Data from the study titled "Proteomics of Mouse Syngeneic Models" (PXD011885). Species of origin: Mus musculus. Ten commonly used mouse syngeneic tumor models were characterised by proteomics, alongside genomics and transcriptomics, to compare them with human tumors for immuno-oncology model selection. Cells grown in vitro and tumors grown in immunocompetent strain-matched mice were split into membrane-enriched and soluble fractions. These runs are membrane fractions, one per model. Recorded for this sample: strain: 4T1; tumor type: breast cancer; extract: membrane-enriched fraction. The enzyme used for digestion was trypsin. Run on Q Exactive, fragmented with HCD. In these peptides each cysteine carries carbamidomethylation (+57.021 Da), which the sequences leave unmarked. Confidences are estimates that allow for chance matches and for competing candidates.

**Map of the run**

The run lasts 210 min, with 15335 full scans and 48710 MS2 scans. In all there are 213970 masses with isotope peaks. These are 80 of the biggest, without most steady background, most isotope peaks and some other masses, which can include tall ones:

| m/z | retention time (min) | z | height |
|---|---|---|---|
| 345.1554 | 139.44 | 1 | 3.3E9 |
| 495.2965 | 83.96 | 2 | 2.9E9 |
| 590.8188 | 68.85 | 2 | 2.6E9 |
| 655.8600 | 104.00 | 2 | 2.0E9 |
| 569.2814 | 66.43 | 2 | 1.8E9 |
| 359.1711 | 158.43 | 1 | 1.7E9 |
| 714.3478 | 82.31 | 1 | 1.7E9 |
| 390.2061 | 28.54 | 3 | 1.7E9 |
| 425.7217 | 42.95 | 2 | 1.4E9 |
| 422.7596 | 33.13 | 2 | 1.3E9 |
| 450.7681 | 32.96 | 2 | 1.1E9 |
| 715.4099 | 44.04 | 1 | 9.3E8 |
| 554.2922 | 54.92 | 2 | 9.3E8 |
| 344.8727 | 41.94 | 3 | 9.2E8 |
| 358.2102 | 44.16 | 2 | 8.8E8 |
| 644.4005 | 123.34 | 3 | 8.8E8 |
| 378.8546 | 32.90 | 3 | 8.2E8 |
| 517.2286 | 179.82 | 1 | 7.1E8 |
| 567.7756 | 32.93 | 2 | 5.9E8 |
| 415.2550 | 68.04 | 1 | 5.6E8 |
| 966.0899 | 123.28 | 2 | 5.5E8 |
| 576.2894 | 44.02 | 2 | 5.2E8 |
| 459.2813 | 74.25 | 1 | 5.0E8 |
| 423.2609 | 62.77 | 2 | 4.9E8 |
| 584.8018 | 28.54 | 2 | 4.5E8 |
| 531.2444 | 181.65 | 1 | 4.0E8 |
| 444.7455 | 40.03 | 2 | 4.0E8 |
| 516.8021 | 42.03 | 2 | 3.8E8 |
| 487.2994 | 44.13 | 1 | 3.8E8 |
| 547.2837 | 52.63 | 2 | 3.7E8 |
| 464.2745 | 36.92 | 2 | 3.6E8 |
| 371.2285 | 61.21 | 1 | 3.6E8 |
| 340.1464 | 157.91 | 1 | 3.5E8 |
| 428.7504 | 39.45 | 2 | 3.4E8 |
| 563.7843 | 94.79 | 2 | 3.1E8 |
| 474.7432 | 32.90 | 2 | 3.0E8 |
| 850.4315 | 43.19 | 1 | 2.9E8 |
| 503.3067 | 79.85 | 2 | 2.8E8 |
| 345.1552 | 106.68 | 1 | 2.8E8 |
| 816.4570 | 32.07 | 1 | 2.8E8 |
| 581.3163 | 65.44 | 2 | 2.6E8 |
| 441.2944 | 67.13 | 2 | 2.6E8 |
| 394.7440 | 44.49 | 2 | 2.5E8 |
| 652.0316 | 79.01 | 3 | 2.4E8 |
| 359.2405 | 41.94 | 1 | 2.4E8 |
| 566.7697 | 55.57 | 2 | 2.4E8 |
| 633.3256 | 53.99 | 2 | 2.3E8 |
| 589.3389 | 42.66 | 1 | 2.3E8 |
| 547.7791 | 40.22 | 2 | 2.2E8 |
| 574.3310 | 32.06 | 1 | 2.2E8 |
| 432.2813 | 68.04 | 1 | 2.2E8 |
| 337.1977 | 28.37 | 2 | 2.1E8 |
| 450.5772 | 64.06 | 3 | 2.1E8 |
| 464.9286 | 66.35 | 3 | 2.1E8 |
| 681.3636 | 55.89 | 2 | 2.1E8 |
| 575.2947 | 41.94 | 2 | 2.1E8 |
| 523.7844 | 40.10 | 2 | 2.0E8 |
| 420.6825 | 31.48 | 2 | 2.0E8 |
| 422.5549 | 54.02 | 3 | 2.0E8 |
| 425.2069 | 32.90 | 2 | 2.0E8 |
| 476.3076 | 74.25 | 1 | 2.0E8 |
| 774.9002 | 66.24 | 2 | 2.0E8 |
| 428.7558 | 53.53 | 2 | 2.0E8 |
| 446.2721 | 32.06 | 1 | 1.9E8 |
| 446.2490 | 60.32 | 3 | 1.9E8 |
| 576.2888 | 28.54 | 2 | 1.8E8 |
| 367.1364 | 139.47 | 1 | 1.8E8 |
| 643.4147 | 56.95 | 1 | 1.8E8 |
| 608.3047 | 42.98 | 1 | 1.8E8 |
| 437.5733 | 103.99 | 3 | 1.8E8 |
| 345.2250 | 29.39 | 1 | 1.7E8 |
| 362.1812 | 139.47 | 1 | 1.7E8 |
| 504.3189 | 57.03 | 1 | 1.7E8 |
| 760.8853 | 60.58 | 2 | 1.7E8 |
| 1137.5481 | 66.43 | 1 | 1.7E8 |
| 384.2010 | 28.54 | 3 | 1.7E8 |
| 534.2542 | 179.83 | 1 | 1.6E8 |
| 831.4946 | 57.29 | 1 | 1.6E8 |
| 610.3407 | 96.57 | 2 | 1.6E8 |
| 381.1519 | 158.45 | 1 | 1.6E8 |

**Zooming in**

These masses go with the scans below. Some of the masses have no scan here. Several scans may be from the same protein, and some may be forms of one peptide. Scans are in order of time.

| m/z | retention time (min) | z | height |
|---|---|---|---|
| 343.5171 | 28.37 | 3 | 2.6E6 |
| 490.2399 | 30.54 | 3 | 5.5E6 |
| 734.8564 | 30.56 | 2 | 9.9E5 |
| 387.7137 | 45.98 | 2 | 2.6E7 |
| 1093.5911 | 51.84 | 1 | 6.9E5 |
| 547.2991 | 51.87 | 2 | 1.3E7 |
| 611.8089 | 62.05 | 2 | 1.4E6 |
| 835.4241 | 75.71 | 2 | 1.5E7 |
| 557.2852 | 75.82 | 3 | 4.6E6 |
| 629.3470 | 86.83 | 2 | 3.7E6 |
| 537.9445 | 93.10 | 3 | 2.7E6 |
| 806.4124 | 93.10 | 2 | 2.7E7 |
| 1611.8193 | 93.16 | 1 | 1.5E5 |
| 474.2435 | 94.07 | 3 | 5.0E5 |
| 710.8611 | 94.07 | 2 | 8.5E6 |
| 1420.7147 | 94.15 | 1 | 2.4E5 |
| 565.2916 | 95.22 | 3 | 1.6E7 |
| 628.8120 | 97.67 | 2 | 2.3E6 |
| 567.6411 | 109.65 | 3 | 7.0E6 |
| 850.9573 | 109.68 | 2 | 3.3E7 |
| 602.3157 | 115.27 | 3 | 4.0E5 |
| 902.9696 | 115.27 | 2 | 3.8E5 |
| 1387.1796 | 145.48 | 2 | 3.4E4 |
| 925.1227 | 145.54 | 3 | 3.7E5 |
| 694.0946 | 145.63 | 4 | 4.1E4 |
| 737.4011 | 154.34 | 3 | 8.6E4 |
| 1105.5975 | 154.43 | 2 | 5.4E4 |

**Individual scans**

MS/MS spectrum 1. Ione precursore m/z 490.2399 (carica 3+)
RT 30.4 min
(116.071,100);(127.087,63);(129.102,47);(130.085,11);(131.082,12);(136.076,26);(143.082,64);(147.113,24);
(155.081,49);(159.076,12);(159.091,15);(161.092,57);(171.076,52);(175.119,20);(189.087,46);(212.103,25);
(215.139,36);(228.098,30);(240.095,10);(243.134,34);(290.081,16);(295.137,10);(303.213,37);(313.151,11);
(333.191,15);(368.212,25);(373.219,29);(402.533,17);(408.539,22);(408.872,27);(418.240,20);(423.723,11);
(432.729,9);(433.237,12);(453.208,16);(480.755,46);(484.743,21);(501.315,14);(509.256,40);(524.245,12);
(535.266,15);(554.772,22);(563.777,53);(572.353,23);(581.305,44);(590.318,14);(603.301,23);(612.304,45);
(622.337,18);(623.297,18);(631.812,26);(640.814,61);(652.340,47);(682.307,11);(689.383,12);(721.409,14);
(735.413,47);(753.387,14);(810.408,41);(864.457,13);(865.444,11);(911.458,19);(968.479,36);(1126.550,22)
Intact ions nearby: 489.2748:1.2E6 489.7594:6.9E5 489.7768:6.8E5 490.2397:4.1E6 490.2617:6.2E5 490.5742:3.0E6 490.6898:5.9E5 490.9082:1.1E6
Peak annotations: [(147.113, "y1 +K"), (303.213, "y2 +R"), (418.240, "y3 +D"), (581.305, "y4 +Y"), (652.340, "y5 +A"), (753.387, "y6 +T"), (810.408, "y7 +G"), (911.458, "y8 +T"), (968.479, "y9 +G"), (484.743, "y9^2+"), (535.266, "y10^2+ +T"), (1126.550, "y11 +G"), (563.777, "y11^2+"), (612.304, "y12^2+ +P"), (408.539, "y12^3+"), (640.814, "y13^2+ +G"), (189.087, "b2 +ST"), (129.102, "y1-18"), (130.085, "y1-17"), (554.772, "y11-18^2+"), (603.301, "y12-18^2+"), (631.812, "y13-18^2+"), (171.076, "b2-18"), (228.098, "b3-18"), (161.092, "a2"), (127.087, "internal GP-28"), (131.082, "internal TG-28"), (155.081, "internal GP"), (159.076, "internal TG"), (212.103, "internal GPG"), (313.151, "internal TGPG"), (136.076, "imm Y"), (408.872, "y12^3+ isotope")]
Proposed peptide: STGPGTGTGTAYDRK
Conf.: very strong

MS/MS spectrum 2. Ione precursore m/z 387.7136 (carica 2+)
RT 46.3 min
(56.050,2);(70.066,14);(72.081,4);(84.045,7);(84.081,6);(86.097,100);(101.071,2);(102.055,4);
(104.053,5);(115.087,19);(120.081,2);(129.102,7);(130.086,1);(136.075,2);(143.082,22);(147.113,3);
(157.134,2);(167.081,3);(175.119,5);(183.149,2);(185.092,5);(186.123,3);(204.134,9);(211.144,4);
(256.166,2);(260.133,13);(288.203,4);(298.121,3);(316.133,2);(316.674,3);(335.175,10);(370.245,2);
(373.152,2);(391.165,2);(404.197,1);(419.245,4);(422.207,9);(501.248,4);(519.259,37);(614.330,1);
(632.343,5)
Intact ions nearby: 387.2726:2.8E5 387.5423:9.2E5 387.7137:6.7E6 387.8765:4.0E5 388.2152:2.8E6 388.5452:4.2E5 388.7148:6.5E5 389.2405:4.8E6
Peak annotations: [(147.113, "y1 +K"), (204.134, "y2 +G"), (335.175, "y3 +M"), (422.207, "y4 +S"), (519.259, "y5 +P"), (260.133, "y5^2+"), (632.343, "y6 +L"), (316.674, "y6^2+"), (143.082, "b2 +AA"), (256.166, "b3 +L"), (129.102, "y1-18"), (130.086, "y1-17"), (186.123, "y2-18"), (404.197, "y4-18"), (501.248, "y5-18"), (614.330, "y6-18"), (115.087, "a2"), (167.081, "internal PS-18"), (183.149, "internal LP-28"), (185.092, "internal PS"), (211.144, "internal LP"), (298.121, "internal PSM-18"), (316.133, "internal PSM"), (373.152, "internal PSMG"), (70.066, "imm P"), (84.081, "imm K-17"), (86.097, "imm L/I"), (104.053, "imm M")]
Proposed peptide: AALPSMGK
Conf.: very strong

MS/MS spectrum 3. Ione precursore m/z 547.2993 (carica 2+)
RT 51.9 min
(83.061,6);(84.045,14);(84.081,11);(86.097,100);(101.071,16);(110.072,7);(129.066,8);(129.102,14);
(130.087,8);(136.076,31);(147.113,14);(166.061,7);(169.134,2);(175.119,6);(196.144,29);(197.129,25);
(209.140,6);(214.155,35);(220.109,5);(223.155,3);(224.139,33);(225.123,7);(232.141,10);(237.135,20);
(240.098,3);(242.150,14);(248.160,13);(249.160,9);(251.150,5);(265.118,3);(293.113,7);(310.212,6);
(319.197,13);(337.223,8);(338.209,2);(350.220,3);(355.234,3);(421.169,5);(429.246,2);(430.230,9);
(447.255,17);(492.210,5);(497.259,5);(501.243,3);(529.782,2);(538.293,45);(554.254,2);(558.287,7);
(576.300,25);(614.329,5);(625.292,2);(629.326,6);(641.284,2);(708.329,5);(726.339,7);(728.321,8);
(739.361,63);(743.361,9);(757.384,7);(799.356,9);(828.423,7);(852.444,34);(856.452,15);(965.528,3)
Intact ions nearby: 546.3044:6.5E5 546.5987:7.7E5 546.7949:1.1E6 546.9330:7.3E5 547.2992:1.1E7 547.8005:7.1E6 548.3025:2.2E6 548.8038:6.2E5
Peak annotations: [(147.113, "y1 +K"), (248.160, "y2 +T"), (319.197, "y3 +A"), (447.255, "y4 +Q"), (576.300, "y5 +E"), (739.361, "y6 +Y"), (852.444, "y7 +I"), (965.528, "y8 +L"), (242.150, "b2 +QL"), (355.234, "b3 +I"), (129.102, "y1-18"), (130.087, "y1-17"), (429.246, "y4-18"), (430.230, "y4-17"), (558.287, "y5-18"), (224.139, "b2-18"), (225.123, "b2-17"), (337.223, "b3-18"), (338.209, "b3-17"), (629.326, "b5-18"), (757.384, "b6-18"), (828.423, "b7-18"), (101.071, "a1"), (214.155, "a2"), (538.293, "prec-18^2+"), (265.118, "internal YE-28"), (293.113, "internal YE"), (421.169, "internal YEQ"), (492.210, "internal YEQA"), (84.045, "imm E-18"), (84.081, "imm K-17"), (86.097, "imm L/I"), (136.076, "imm Y")]
Proposed peptide: QLIYEQATK
Conf.: very strong

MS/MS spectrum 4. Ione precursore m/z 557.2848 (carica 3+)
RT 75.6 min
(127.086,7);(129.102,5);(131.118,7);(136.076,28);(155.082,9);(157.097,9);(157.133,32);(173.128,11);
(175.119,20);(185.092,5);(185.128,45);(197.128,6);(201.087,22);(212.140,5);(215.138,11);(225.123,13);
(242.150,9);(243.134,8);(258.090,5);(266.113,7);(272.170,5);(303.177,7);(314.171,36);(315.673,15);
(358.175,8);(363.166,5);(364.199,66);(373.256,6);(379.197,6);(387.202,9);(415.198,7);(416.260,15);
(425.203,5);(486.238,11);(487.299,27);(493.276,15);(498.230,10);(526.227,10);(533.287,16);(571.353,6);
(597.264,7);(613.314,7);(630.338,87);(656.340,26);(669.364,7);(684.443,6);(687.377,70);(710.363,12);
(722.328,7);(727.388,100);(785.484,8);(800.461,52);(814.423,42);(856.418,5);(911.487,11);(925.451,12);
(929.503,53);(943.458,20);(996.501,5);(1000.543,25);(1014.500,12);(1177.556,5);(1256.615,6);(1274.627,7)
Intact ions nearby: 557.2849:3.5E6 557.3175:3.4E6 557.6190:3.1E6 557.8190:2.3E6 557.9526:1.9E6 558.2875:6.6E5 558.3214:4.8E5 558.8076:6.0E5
Peak annotations: [(175.119, "y1 +R"), (373.256, "y3 +VV"), (533.287, "y4 +C"), (630.338, "y5 +P"), (315.673, "y5^2+"), (364.199, "y6^2+ +P"), (814.423, "y7 +S"), (1014.500, "y9 +AE"), (1177.556, "y10 +Y"), (1274.627, "y11 +P"), (242.150, "b2 +LQ"), (493.276, "b5 +GPP"), (656.340, "b6 +Y"), (856.418, "b8 +AE"), (943.458, "b9 +S"), (613.314, "y5-17"), (996.501, "y9-18"), (1256.615, "y11-18"), (225.123, "b2-17"), (379.197, "b4-17"), (127.086, "internal GP-28"), (155.082, "internal GP"), (157.097, "internal SP-28"), (185.092, "internal SP"), (201.087, "internal AE"), (258.090, "internal PC"), (358.175, "internal PPY"), (415.198, "internal GPPY"), (136.076, "imm Y")]
Proposed peptide: LQGPPYAESPPCVVR
Conf.: very strong

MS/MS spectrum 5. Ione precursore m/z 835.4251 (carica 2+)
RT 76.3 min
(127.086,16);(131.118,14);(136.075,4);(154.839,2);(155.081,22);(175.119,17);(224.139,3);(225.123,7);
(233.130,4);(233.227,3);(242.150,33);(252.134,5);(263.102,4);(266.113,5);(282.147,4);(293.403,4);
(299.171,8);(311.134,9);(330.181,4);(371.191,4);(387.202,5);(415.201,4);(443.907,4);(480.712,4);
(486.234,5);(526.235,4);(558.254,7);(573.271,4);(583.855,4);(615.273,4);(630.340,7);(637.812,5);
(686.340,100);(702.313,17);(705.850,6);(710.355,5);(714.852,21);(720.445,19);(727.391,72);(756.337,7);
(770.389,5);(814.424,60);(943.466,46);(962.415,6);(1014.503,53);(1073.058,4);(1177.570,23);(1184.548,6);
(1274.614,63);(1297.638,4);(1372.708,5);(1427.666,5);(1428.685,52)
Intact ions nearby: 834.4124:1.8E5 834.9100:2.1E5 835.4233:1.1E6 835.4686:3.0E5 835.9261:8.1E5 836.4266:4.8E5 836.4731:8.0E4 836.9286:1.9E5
Same neutral mass as scan 4, in a different charge state. Recurring here: that scan's b2, y1, y5, y7, y9, y10 and y11.
Peak annotations: [(175.119, "y1 +R"), (630.340, "y5"), (814.424, "y7 +SP"), (1014.503, "y9 +AE"), (1177.570, "y10 +Y"), (1274.614, "y11 +P"), (637.812, "y11^2+"), (686.340, "y12^2+ +P"), (1428.685, "y13 +G"), (714.852, "y13^2+"), (242.150, "b2 +LQ"), (299.171, "b3 +G"), (705.850, "y13-18^2+"), (224.139, "b2-18"), (225.123, "b2-17"), (282.147, "b3-17"), (710.355, "b7-17"), (127.086, "internal GP-28"), (155.081, "internal GP"), (252.134, "internal GPP"), (558.254, "internal PPYAE"), (136.075, "imm Y")]
Proposed peptide: LQGPPYAESPPCVVR
Conf.: very strong

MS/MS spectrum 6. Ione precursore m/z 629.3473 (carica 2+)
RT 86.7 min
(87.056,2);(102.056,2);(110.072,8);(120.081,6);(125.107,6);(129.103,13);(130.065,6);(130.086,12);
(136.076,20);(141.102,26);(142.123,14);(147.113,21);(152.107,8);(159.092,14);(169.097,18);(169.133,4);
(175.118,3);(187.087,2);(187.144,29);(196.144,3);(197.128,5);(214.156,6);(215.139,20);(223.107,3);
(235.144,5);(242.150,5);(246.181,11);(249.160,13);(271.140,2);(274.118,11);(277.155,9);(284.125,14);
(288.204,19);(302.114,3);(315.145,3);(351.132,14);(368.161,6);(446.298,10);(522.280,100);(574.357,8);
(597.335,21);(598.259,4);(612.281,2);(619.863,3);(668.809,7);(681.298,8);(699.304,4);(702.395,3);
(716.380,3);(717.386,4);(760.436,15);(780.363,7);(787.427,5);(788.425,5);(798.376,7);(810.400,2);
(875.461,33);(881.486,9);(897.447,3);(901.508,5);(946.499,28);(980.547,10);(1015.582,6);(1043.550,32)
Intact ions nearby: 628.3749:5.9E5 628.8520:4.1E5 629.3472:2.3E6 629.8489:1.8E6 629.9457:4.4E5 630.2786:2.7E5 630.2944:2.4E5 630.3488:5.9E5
Peak annotations: [(147.113, "y1 +K"), (246.181, "y2 +V"), (446.298, "y4 +TV"), (574.357, "y5 +Q"), (760.436, "y6 +W"), (875.461, "y7 +D"), (946.499, "y8 +A"), (1043.550, "y9 +P"), (522.280, "y9^2+"), (215.139, "b2 +LT"), (129.103, "y1-18"), (130.086, "y1-17"), (197.128, "b2-18"), (187.144, "a2"), (141.102, "internal PA-28"), (169.097, "internal PA"), (274.118, "internal DW-28"), (284.125, "internal PAD"), (302.114, "internal DW"), (315.145, "internal WQ"), (598.259, "internal PADWQ"), (159.092, "imm W")]
Proposed peptide: LTPADWQTVVK
Conf.: very strong

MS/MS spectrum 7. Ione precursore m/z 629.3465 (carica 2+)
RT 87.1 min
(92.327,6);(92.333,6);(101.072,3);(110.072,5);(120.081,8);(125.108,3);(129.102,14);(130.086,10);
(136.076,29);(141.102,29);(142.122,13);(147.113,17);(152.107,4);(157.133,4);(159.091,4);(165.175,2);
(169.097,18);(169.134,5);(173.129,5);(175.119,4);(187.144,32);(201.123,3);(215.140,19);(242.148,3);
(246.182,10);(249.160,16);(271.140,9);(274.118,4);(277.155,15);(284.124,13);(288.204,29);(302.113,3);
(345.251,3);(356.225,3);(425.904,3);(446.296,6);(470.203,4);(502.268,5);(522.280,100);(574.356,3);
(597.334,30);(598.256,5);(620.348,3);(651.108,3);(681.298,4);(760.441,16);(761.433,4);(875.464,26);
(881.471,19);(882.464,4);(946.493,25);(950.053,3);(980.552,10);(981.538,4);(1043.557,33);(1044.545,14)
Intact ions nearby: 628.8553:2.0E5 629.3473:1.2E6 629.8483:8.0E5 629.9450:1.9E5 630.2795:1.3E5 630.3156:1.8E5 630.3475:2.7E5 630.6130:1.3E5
The same precursor as scan 6 and at about the same time. Shared peaks include scan 6's y2, y4, y5, y6, y7, y8, y9 and y9^2+.
Peak annotations: [(147.113, "y1 +K"), (246.182, "y2 +V"), (345.251, "y3 +V"), (446.296, "y4 +T"), (574.356, "y5 +Q"), (760.441, "y6 +W"), (875.464, "y7 +D"), (946.493, "y8 +A"), (1043.557, "y9 +P"), (522.280, "y9^2+"), (215.140, "b2 +LT"), (129.102, "y1-18"), (130.086, "y1-17"), (187.144, "a2"), (620.348, "prec-18^2+"), (141.102, "internal PA-28"), (169.097, "internal PA"), (173.129, "internal TV-28"), (201.123, "internal TV"), (274.118, "internal DW-28"), (284.124, "internal PAD"), (302.113, "internal DW"), (470.203, "internal PADW"), (101.072, "imm Q"), (159.091, "imm W")]
Proposed peptide: LTPADWQTVVK
Conf.: very strong

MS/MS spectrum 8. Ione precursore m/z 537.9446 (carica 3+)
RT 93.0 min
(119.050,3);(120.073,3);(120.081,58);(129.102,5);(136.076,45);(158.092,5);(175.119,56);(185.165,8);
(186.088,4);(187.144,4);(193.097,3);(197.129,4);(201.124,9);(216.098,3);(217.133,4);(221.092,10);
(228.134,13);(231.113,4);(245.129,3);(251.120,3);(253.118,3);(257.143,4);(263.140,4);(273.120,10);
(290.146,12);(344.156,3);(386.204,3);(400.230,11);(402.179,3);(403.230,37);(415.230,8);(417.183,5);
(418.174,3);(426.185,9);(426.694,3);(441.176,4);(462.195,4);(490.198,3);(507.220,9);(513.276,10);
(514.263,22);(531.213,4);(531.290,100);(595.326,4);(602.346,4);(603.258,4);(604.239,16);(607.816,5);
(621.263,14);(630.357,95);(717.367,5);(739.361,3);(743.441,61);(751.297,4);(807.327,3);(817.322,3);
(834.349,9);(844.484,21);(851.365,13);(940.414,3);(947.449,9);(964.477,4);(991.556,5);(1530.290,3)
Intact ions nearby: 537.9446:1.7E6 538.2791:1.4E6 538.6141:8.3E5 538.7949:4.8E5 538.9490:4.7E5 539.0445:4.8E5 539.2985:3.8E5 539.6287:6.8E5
Peak annotations: [(175.119, "y1 +R"), (290.146, "y2 +D"), (403.230, "y3 +L"), (531.290, "y4 +Q"), (630.357, "y5 +V"), (743.441, "y6 +L"), (844.484, "y7 +T"), (991.556, "y8 +F"), (221.092, "b2 +YG"), (507.220, "b5 +TNA"), (621.263, "b6 +N"), (158.092, "y1-17"), (273.120, "y2-17"), (386.204, "y3-17"), (513.276, "y4-18"), (514.263, "y4-17"), (257.143, "y4-18^2+"), (418.174, "b4-18"), (490.198, "b5-17"), (603.258, "b6-18"), (604.239, "b6-17"), (851.365, "b8-18"), (193.097, "a2"), (186.088, "internal NA"), (216.098, "internal TN"), (228.134, "internal VQ"), (344.156, "internal GTNA"), (120.081, "imm F"), (136.076, "imm Y")]
Proposed peptide: YGTNANFTLVQLDR
Conf.: very strong

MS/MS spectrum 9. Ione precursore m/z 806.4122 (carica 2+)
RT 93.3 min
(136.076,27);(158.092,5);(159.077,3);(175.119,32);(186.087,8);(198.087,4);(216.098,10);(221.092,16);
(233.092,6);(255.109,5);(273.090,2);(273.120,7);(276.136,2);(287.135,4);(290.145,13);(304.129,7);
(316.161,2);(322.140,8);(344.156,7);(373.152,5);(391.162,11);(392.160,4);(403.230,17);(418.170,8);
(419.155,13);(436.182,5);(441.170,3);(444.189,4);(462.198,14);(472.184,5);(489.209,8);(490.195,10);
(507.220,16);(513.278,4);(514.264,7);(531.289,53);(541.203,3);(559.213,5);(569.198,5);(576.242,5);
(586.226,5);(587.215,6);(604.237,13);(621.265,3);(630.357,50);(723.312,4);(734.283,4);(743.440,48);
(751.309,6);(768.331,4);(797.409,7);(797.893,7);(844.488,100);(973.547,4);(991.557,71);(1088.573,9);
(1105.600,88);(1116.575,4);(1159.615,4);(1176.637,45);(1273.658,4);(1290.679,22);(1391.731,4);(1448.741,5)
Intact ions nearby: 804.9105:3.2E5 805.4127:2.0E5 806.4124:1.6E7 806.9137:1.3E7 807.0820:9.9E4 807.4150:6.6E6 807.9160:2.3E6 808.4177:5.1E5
The same neutral mass as scan 8, at another charge and at about the same time. The peaks in common include scan 8's y1, y2, y3, y4, y5, y6, y7 and y8.
Peak annotations: [(175.119, "y1 +R"), (290.145, "y2 +D"), (403.230, "y3 +L"), (531.289, "y4 +Q"), (630.357, "y5 +V"), (743.440, "y6 +L"), (844.488, "y7 +T"), (991.557, "y8 +F"), (1105.600, "y9 +N"), (1176.637, "y10 +A"), (1290.679, "y11 +N"), (1391.731, "y12 +T"), (1448.741, "y13 +G"), (221.092, "b2 +YG"), (322.140, "b3 +T"), (436.182, "b4 +N"), (507.220, "b5 +A"), (621.265, "b6 +N"), (768.331, "b7 +F"), (158.092, "y1-17"), (273.120, "y2-17"), (513.278, "y4-18"), (514.264, "y4-17"), (973.547, "y8-18"), (1088.573, "y9-17"), (1159.615, "y10-17"), (1273.658, "y11-17"), (304.129, "b3-18"), (418.170, "b4-18"), (419.155, "b4-17"), (489.209, "b5-18"), (490.195, "b5-17"), (604.237, "b6-17"), (751.309, "b7-17"), (797.409, "prec-18^2+"), (797.893, "prec-17^2+"), (159.077, "internal GT"), (186.087, "internal NA"), (198.087, "internal TN-18"), (216.098, "internal TN"), (287.135, "internal TNA"), (344.156, "internal GTNA"), (136.076, "imm Y")]
Proposed peptide: YGTNANFTLVQLDR
Conf.: very strong

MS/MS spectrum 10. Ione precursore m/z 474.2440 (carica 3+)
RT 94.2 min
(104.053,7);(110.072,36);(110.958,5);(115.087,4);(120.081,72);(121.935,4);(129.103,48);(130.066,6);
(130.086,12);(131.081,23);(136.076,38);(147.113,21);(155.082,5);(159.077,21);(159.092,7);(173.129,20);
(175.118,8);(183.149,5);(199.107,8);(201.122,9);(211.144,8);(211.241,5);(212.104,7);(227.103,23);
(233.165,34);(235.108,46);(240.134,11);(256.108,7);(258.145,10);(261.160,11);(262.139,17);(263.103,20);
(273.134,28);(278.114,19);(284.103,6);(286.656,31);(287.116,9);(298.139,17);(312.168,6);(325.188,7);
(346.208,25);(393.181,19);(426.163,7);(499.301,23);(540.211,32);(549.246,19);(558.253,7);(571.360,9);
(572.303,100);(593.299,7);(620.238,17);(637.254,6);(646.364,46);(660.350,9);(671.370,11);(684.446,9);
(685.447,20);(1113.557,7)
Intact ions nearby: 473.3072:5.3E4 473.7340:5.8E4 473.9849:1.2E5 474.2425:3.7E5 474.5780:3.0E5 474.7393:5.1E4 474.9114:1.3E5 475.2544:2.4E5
Peak annotations: [(147.113, "y1 +K"), (346.208, "y3 +AQ"), (572.303, "y5 +PE"), (286.656, "y5^2+"), (671.370, "y6 +V"), (263.103, "b2 +DF"), (426.163, "b3 +Y"), (540.211, "b4 +N"), (637.254, "b5 +P"), (129.103, "y1-18"), (130.086, "y1-17"), (258.145, "y2-17"), (620.238, "b5-17"), (235.108, "a2"), (183.149, "internal PL-28"), (199.107, "internal PE-28"), (211.144, "internal PL"), (212.104, "internal NP"), (227.103, "internal PE"), (278.114, "internal YN"), (298.139, "internal PEA"), (325.188, "internal NPL"), (120.081, "imm F"), (136.076, "imm Y")]
Proposed peptide: DFYNPLVPEAQK
Conf.: very strong

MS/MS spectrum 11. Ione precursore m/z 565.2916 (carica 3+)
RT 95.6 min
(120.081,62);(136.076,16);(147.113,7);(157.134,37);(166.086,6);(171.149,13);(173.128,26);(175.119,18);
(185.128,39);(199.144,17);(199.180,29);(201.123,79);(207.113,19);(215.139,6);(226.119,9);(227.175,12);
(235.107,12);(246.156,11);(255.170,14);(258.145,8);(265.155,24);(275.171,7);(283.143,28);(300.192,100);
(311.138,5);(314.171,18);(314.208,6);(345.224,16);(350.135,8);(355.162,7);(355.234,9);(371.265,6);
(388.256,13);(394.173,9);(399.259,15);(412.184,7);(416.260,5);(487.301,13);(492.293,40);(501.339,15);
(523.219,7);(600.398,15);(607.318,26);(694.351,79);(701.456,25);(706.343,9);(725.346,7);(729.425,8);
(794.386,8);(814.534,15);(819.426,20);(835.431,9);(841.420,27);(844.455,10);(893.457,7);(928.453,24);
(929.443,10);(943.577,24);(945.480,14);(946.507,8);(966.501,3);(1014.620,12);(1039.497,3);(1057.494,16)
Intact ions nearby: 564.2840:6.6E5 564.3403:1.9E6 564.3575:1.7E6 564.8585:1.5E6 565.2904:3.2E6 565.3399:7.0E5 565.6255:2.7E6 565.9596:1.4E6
Peak annotations: [(175.119, "y1 +R"), (246.156, "y2 +A"), (345.224, "y3 +V"), (492.293, "y4 +F"), (607.318, "y5 +D"), (694.351, "y6 +S"), (841.420, "y7 +F"), (928.453, "y8 +S"), (1057.494, "y9 +E"), (227.175, "b2 +II"), (355.234, "b3 +Q"), (725.346, "y13-18^2+"), (835.431, "b8-18"), (199.180, "a2"), (350.135, "internal FSD"), (355.162, "internal PQE"), (412.184, "internal GPQE"), (120.081, "imm F")]
Proposed peptide: IIQGPQESFSDFVAR
Conf.: very strong
Another precursor seems to contribute: LAELTVLLQK (2+, m/z 564.36): y1 147.113, b2 185.128, y2 275.171, b3 314.171, y3 388.256, y4 501.339, y6 701.456, y7 814.534, y8 943.577, y9 1014.620

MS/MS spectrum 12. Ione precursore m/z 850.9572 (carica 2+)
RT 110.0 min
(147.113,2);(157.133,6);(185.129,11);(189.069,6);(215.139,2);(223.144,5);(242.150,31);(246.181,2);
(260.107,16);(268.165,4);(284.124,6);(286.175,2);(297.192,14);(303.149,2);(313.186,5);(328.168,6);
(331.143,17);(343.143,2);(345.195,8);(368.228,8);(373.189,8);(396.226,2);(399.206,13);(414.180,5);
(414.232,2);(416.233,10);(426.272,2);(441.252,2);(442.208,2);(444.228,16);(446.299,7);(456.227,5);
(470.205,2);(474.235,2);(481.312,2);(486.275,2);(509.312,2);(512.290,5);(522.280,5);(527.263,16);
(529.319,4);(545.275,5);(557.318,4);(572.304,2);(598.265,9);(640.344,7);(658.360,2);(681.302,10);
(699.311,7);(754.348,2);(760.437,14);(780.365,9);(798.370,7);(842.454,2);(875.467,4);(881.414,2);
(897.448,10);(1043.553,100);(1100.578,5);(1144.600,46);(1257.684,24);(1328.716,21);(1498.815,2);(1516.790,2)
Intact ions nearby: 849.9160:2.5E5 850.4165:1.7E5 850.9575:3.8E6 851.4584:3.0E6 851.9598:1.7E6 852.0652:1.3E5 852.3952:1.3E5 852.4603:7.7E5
Compared with scan 6, the neutral mass is about 443.22 Da heavier. Shared peaks include scan 6's y1, y2, y4, y6, y7, y9 and y9^2+. Moved by the same mass: that scan's b2 to 658.360 (b7 here).
Peak annotations: [(147.113, "y1 +K"), (246.181, "y2 +V"), (446.299, "y4 +TV"), (760.437, "y6 +WQ"), (875.467, "y7 +D"), (1043.553, "y9 +PA"), (522.280, "y9^2+"), (1144.600, "y10 +T"), (1257.684, "y11 +L"), (1328.716, "y12 +A"), (1516.790, "y14 +GM"), (185.129, "b2 +LA"), (242.150, "b3 +G"), (373.189, "b4 +M"), (444.228, "b5 +A"), (557.318, "b6 +L"), (658.360, "b7 +T"), (640.344, "b7-18"), (157.133, "a2"), (345.195, "a4"), (416.233, "a5"), (529.319, "a6"), (189.069, "internal GM"), (215.139, "internal LT"), (260.107, "internal AGM"), (268.165, "internal ALT-18"), (284.124, "internal PAD"), (286.175, "internal ALT"), (331.143, "internal AGMA"), (470.205, "internal PADW"), (598.265, "internal PADWQ"), (699.311, "internal PADWQT")]
Proposed peptide: LAGMALTPADWQTVVK
Conf.: very strong

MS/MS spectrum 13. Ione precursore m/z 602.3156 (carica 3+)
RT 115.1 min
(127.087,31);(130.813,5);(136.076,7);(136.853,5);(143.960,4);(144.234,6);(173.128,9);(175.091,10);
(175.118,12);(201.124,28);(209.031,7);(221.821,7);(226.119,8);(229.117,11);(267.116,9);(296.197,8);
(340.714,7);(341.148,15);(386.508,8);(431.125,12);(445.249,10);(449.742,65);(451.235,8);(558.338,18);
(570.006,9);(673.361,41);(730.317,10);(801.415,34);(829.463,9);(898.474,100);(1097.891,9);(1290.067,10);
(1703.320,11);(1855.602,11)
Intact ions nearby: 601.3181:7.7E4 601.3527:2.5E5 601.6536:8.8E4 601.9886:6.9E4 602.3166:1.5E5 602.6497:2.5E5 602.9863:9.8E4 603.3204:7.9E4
Peak annotations: [(175.118, "y1 +R"), (445.249, "y4 +QAA"), (558.338, "y5 +L"), (673.361, "y6 +D"), (801.415, "y7 +Q"), (898.474, "y8 +P"), (449.742, "y8^2+"), (267.116, "a2"), (173.128, "internal SL-28"), (201.124, "internal SL"), (226.119, "internal PQ"), (229.117, "internal DL"), (341.148, "internal PQD"), (136.076, "imm Y")]
Proposed peptide: MYDSLLALPQDLQAAR
Conf.: strong

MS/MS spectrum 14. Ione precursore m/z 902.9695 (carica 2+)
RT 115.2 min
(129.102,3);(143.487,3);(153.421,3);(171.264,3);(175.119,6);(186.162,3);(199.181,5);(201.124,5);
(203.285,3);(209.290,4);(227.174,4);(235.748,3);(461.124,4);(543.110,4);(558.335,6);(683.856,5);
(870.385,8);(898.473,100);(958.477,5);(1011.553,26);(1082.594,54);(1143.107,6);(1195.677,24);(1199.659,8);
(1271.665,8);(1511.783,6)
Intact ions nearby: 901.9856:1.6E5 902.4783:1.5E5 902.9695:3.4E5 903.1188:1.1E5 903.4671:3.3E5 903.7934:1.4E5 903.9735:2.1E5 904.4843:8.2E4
The same neutral mass as scan 13, at another charge and at about the same time. Shared peaks include that scan's y1, y5 and y8.
Peak annotations: [(175.119, "y1 +R"), (558.335, "y5"), (898.473, "y8 +PQD"), (1011.553, "y9 +L"), (1082.594, "y10 +A"), (1195.677, "y11 +L"), (199.181, "internal LL-28"), (201.124, "internal SL"), (227.174, "internal LL")]
Proposed peptide: MYDSLLALPQDLQAAR
Conf.: strong

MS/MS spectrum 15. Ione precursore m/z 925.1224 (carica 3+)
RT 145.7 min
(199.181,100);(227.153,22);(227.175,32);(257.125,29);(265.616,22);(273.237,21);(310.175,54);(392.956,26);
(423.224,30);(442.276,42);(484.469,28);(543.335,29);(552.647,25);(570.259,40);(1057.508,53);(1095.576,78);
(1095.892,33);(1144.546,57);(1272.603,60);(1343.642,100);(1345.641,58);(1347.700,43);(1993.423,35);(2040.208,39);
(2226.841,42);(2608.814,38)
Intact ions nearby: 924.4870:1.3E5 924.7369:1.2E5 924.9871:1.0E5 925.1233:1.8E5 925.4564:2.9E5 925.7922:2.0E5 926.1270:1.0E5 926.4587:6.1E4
Peak annotations: [(310.175, "y2 +YK"), (570.259, "y4 +ME"), (1057.508, "y9"), (1144.546, "y10 +S"), (1272.603, "y11 +Q"), (1343.642, "y12 +A"), (227.175, "b2 +LI"), (199.181, "a2"), (257.125, "internal QQ")]
Proposed peptide: LIFGVDDESVQQVAQSMGTVVMEYK
Conf.: strong

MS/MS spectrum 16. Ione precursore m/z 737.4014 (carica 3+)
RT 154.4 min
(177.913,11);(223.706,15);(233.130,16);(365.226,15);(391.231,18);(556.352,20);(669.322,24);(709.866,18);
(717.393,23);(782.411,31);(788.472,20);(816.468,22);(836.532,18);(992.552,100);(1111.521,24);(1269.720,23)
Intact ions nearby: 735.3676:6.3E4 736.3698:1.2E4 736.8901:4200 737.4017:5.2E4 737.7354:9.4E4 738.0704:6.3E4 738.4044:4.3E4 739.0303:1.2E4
Peak annotations: [(391.231, "y3 +FPK"), (669.322, "y5 +YD"), (782.411, "y6 +L"), (992.552, "y8 +PL"), (717.393, "b6"), (816.468, "b7 +V"), (233.130, "a2"), (788.472, "a7"), (556.352, "internal PVFLV")]
Proposed peptide: YPPVFLVSSLDPLLYDFPK
Conf.: strong

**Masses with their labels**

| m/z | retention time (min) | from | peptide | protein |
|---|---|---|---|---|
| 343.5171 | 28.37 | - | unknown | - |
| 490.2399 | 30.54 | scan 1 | STGPGTGTGTAYDRK | Cldn3 |
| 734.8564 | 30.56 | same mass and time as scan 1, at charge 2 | STGPGTGTGTAYDRK | Cldn3 |
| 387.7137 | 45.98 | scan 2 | AALPSMGK | Iap |
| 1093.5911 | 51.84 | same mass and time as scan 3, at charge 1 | QLIYEQATK | Iap |
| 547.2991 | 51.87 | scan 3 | QLIYEQATK | Iap |
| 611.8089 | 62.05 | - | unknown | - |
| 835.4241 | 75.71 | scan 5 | LQGPPYAESPPCVVR | Iap |
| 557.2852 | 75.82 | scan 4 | LQGPPYAESPPCVVR | Iap |
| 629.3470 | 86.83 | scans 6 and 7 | LTPADWQTVVK | Iap |
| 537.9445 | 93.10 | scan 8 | YGTNANFTLVQLDR | Iap |
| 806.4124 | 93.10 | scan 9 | YGTNANFTLVQLDR | Iap |
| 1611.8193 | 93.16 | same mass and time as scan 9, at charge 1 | YGTNANFTLVQLDR | Iap |
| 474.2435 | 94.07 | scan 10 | DFYNPLVPEAQK | Cldn3 |
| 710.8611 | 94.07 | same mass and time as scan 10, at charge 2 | DFYNPLVPEAQK | Cldn3 |
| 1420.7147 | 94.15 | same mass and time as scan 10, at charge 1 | DFYNPLVPEAQK | Cldn3 |
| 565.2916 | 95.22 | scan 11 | IIQGPQESFSDFVAR | Iap |
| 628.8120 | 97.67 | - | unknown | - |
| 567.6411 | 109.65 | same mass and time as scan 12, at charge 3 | LAGMALTPADWQTVVK | Iap |
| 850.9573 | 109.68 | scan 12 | LAGMALTPADWQTVVK | Iap |
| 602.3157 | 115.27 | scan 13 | MYDSLLALPQDLQAAR | Cldn3 |
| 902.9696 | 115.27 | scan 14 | MYDSLLALPQDLQAAR | Cldn3 |
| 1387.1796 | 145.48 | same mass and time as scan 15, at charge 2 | LIFGVDDESVQQVAQSMGTVVMEYK | Irgm1 |
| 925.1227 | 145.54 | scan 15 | LIFGVDDESVQQVAQSMGTVVMEYK | Irgm1 |
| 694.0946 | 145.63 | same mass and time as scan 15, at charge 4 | LIFGVDDESVQQVAQSMGTVVMEYK | Irgm1 |
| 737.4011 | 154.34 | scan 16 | YPPVFLVSSLDPLLYDFPK | Irgm1 |
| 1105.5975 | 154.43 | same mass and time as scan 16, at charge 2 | YPPVFLVSSLDPLLYDFPK | Irgm1 |

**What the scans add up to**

- Scans 1, 10, 13 and 14: 3 peptides of Claudin-3 (Cldn3, Q9Z0G9). These scans cover residues 65-80, 145-156 and 202-216 of its 219 residues.
- Scans 2, 3, 4, 5, 6, 7, 8, 9, 11 and 12: 7 peptides of IgE-binding protein (Iap, P03975). These scans cover residues 170-184, 248-285, 364-378 and 399-407 of its 557 residues.
- Scans 15 and 16: 2 peptides of Immunity-related GTPase family M protein 1 (Irgm1, Q60766). These scans cover residues 225-243 and 309-333 of its 409 residues.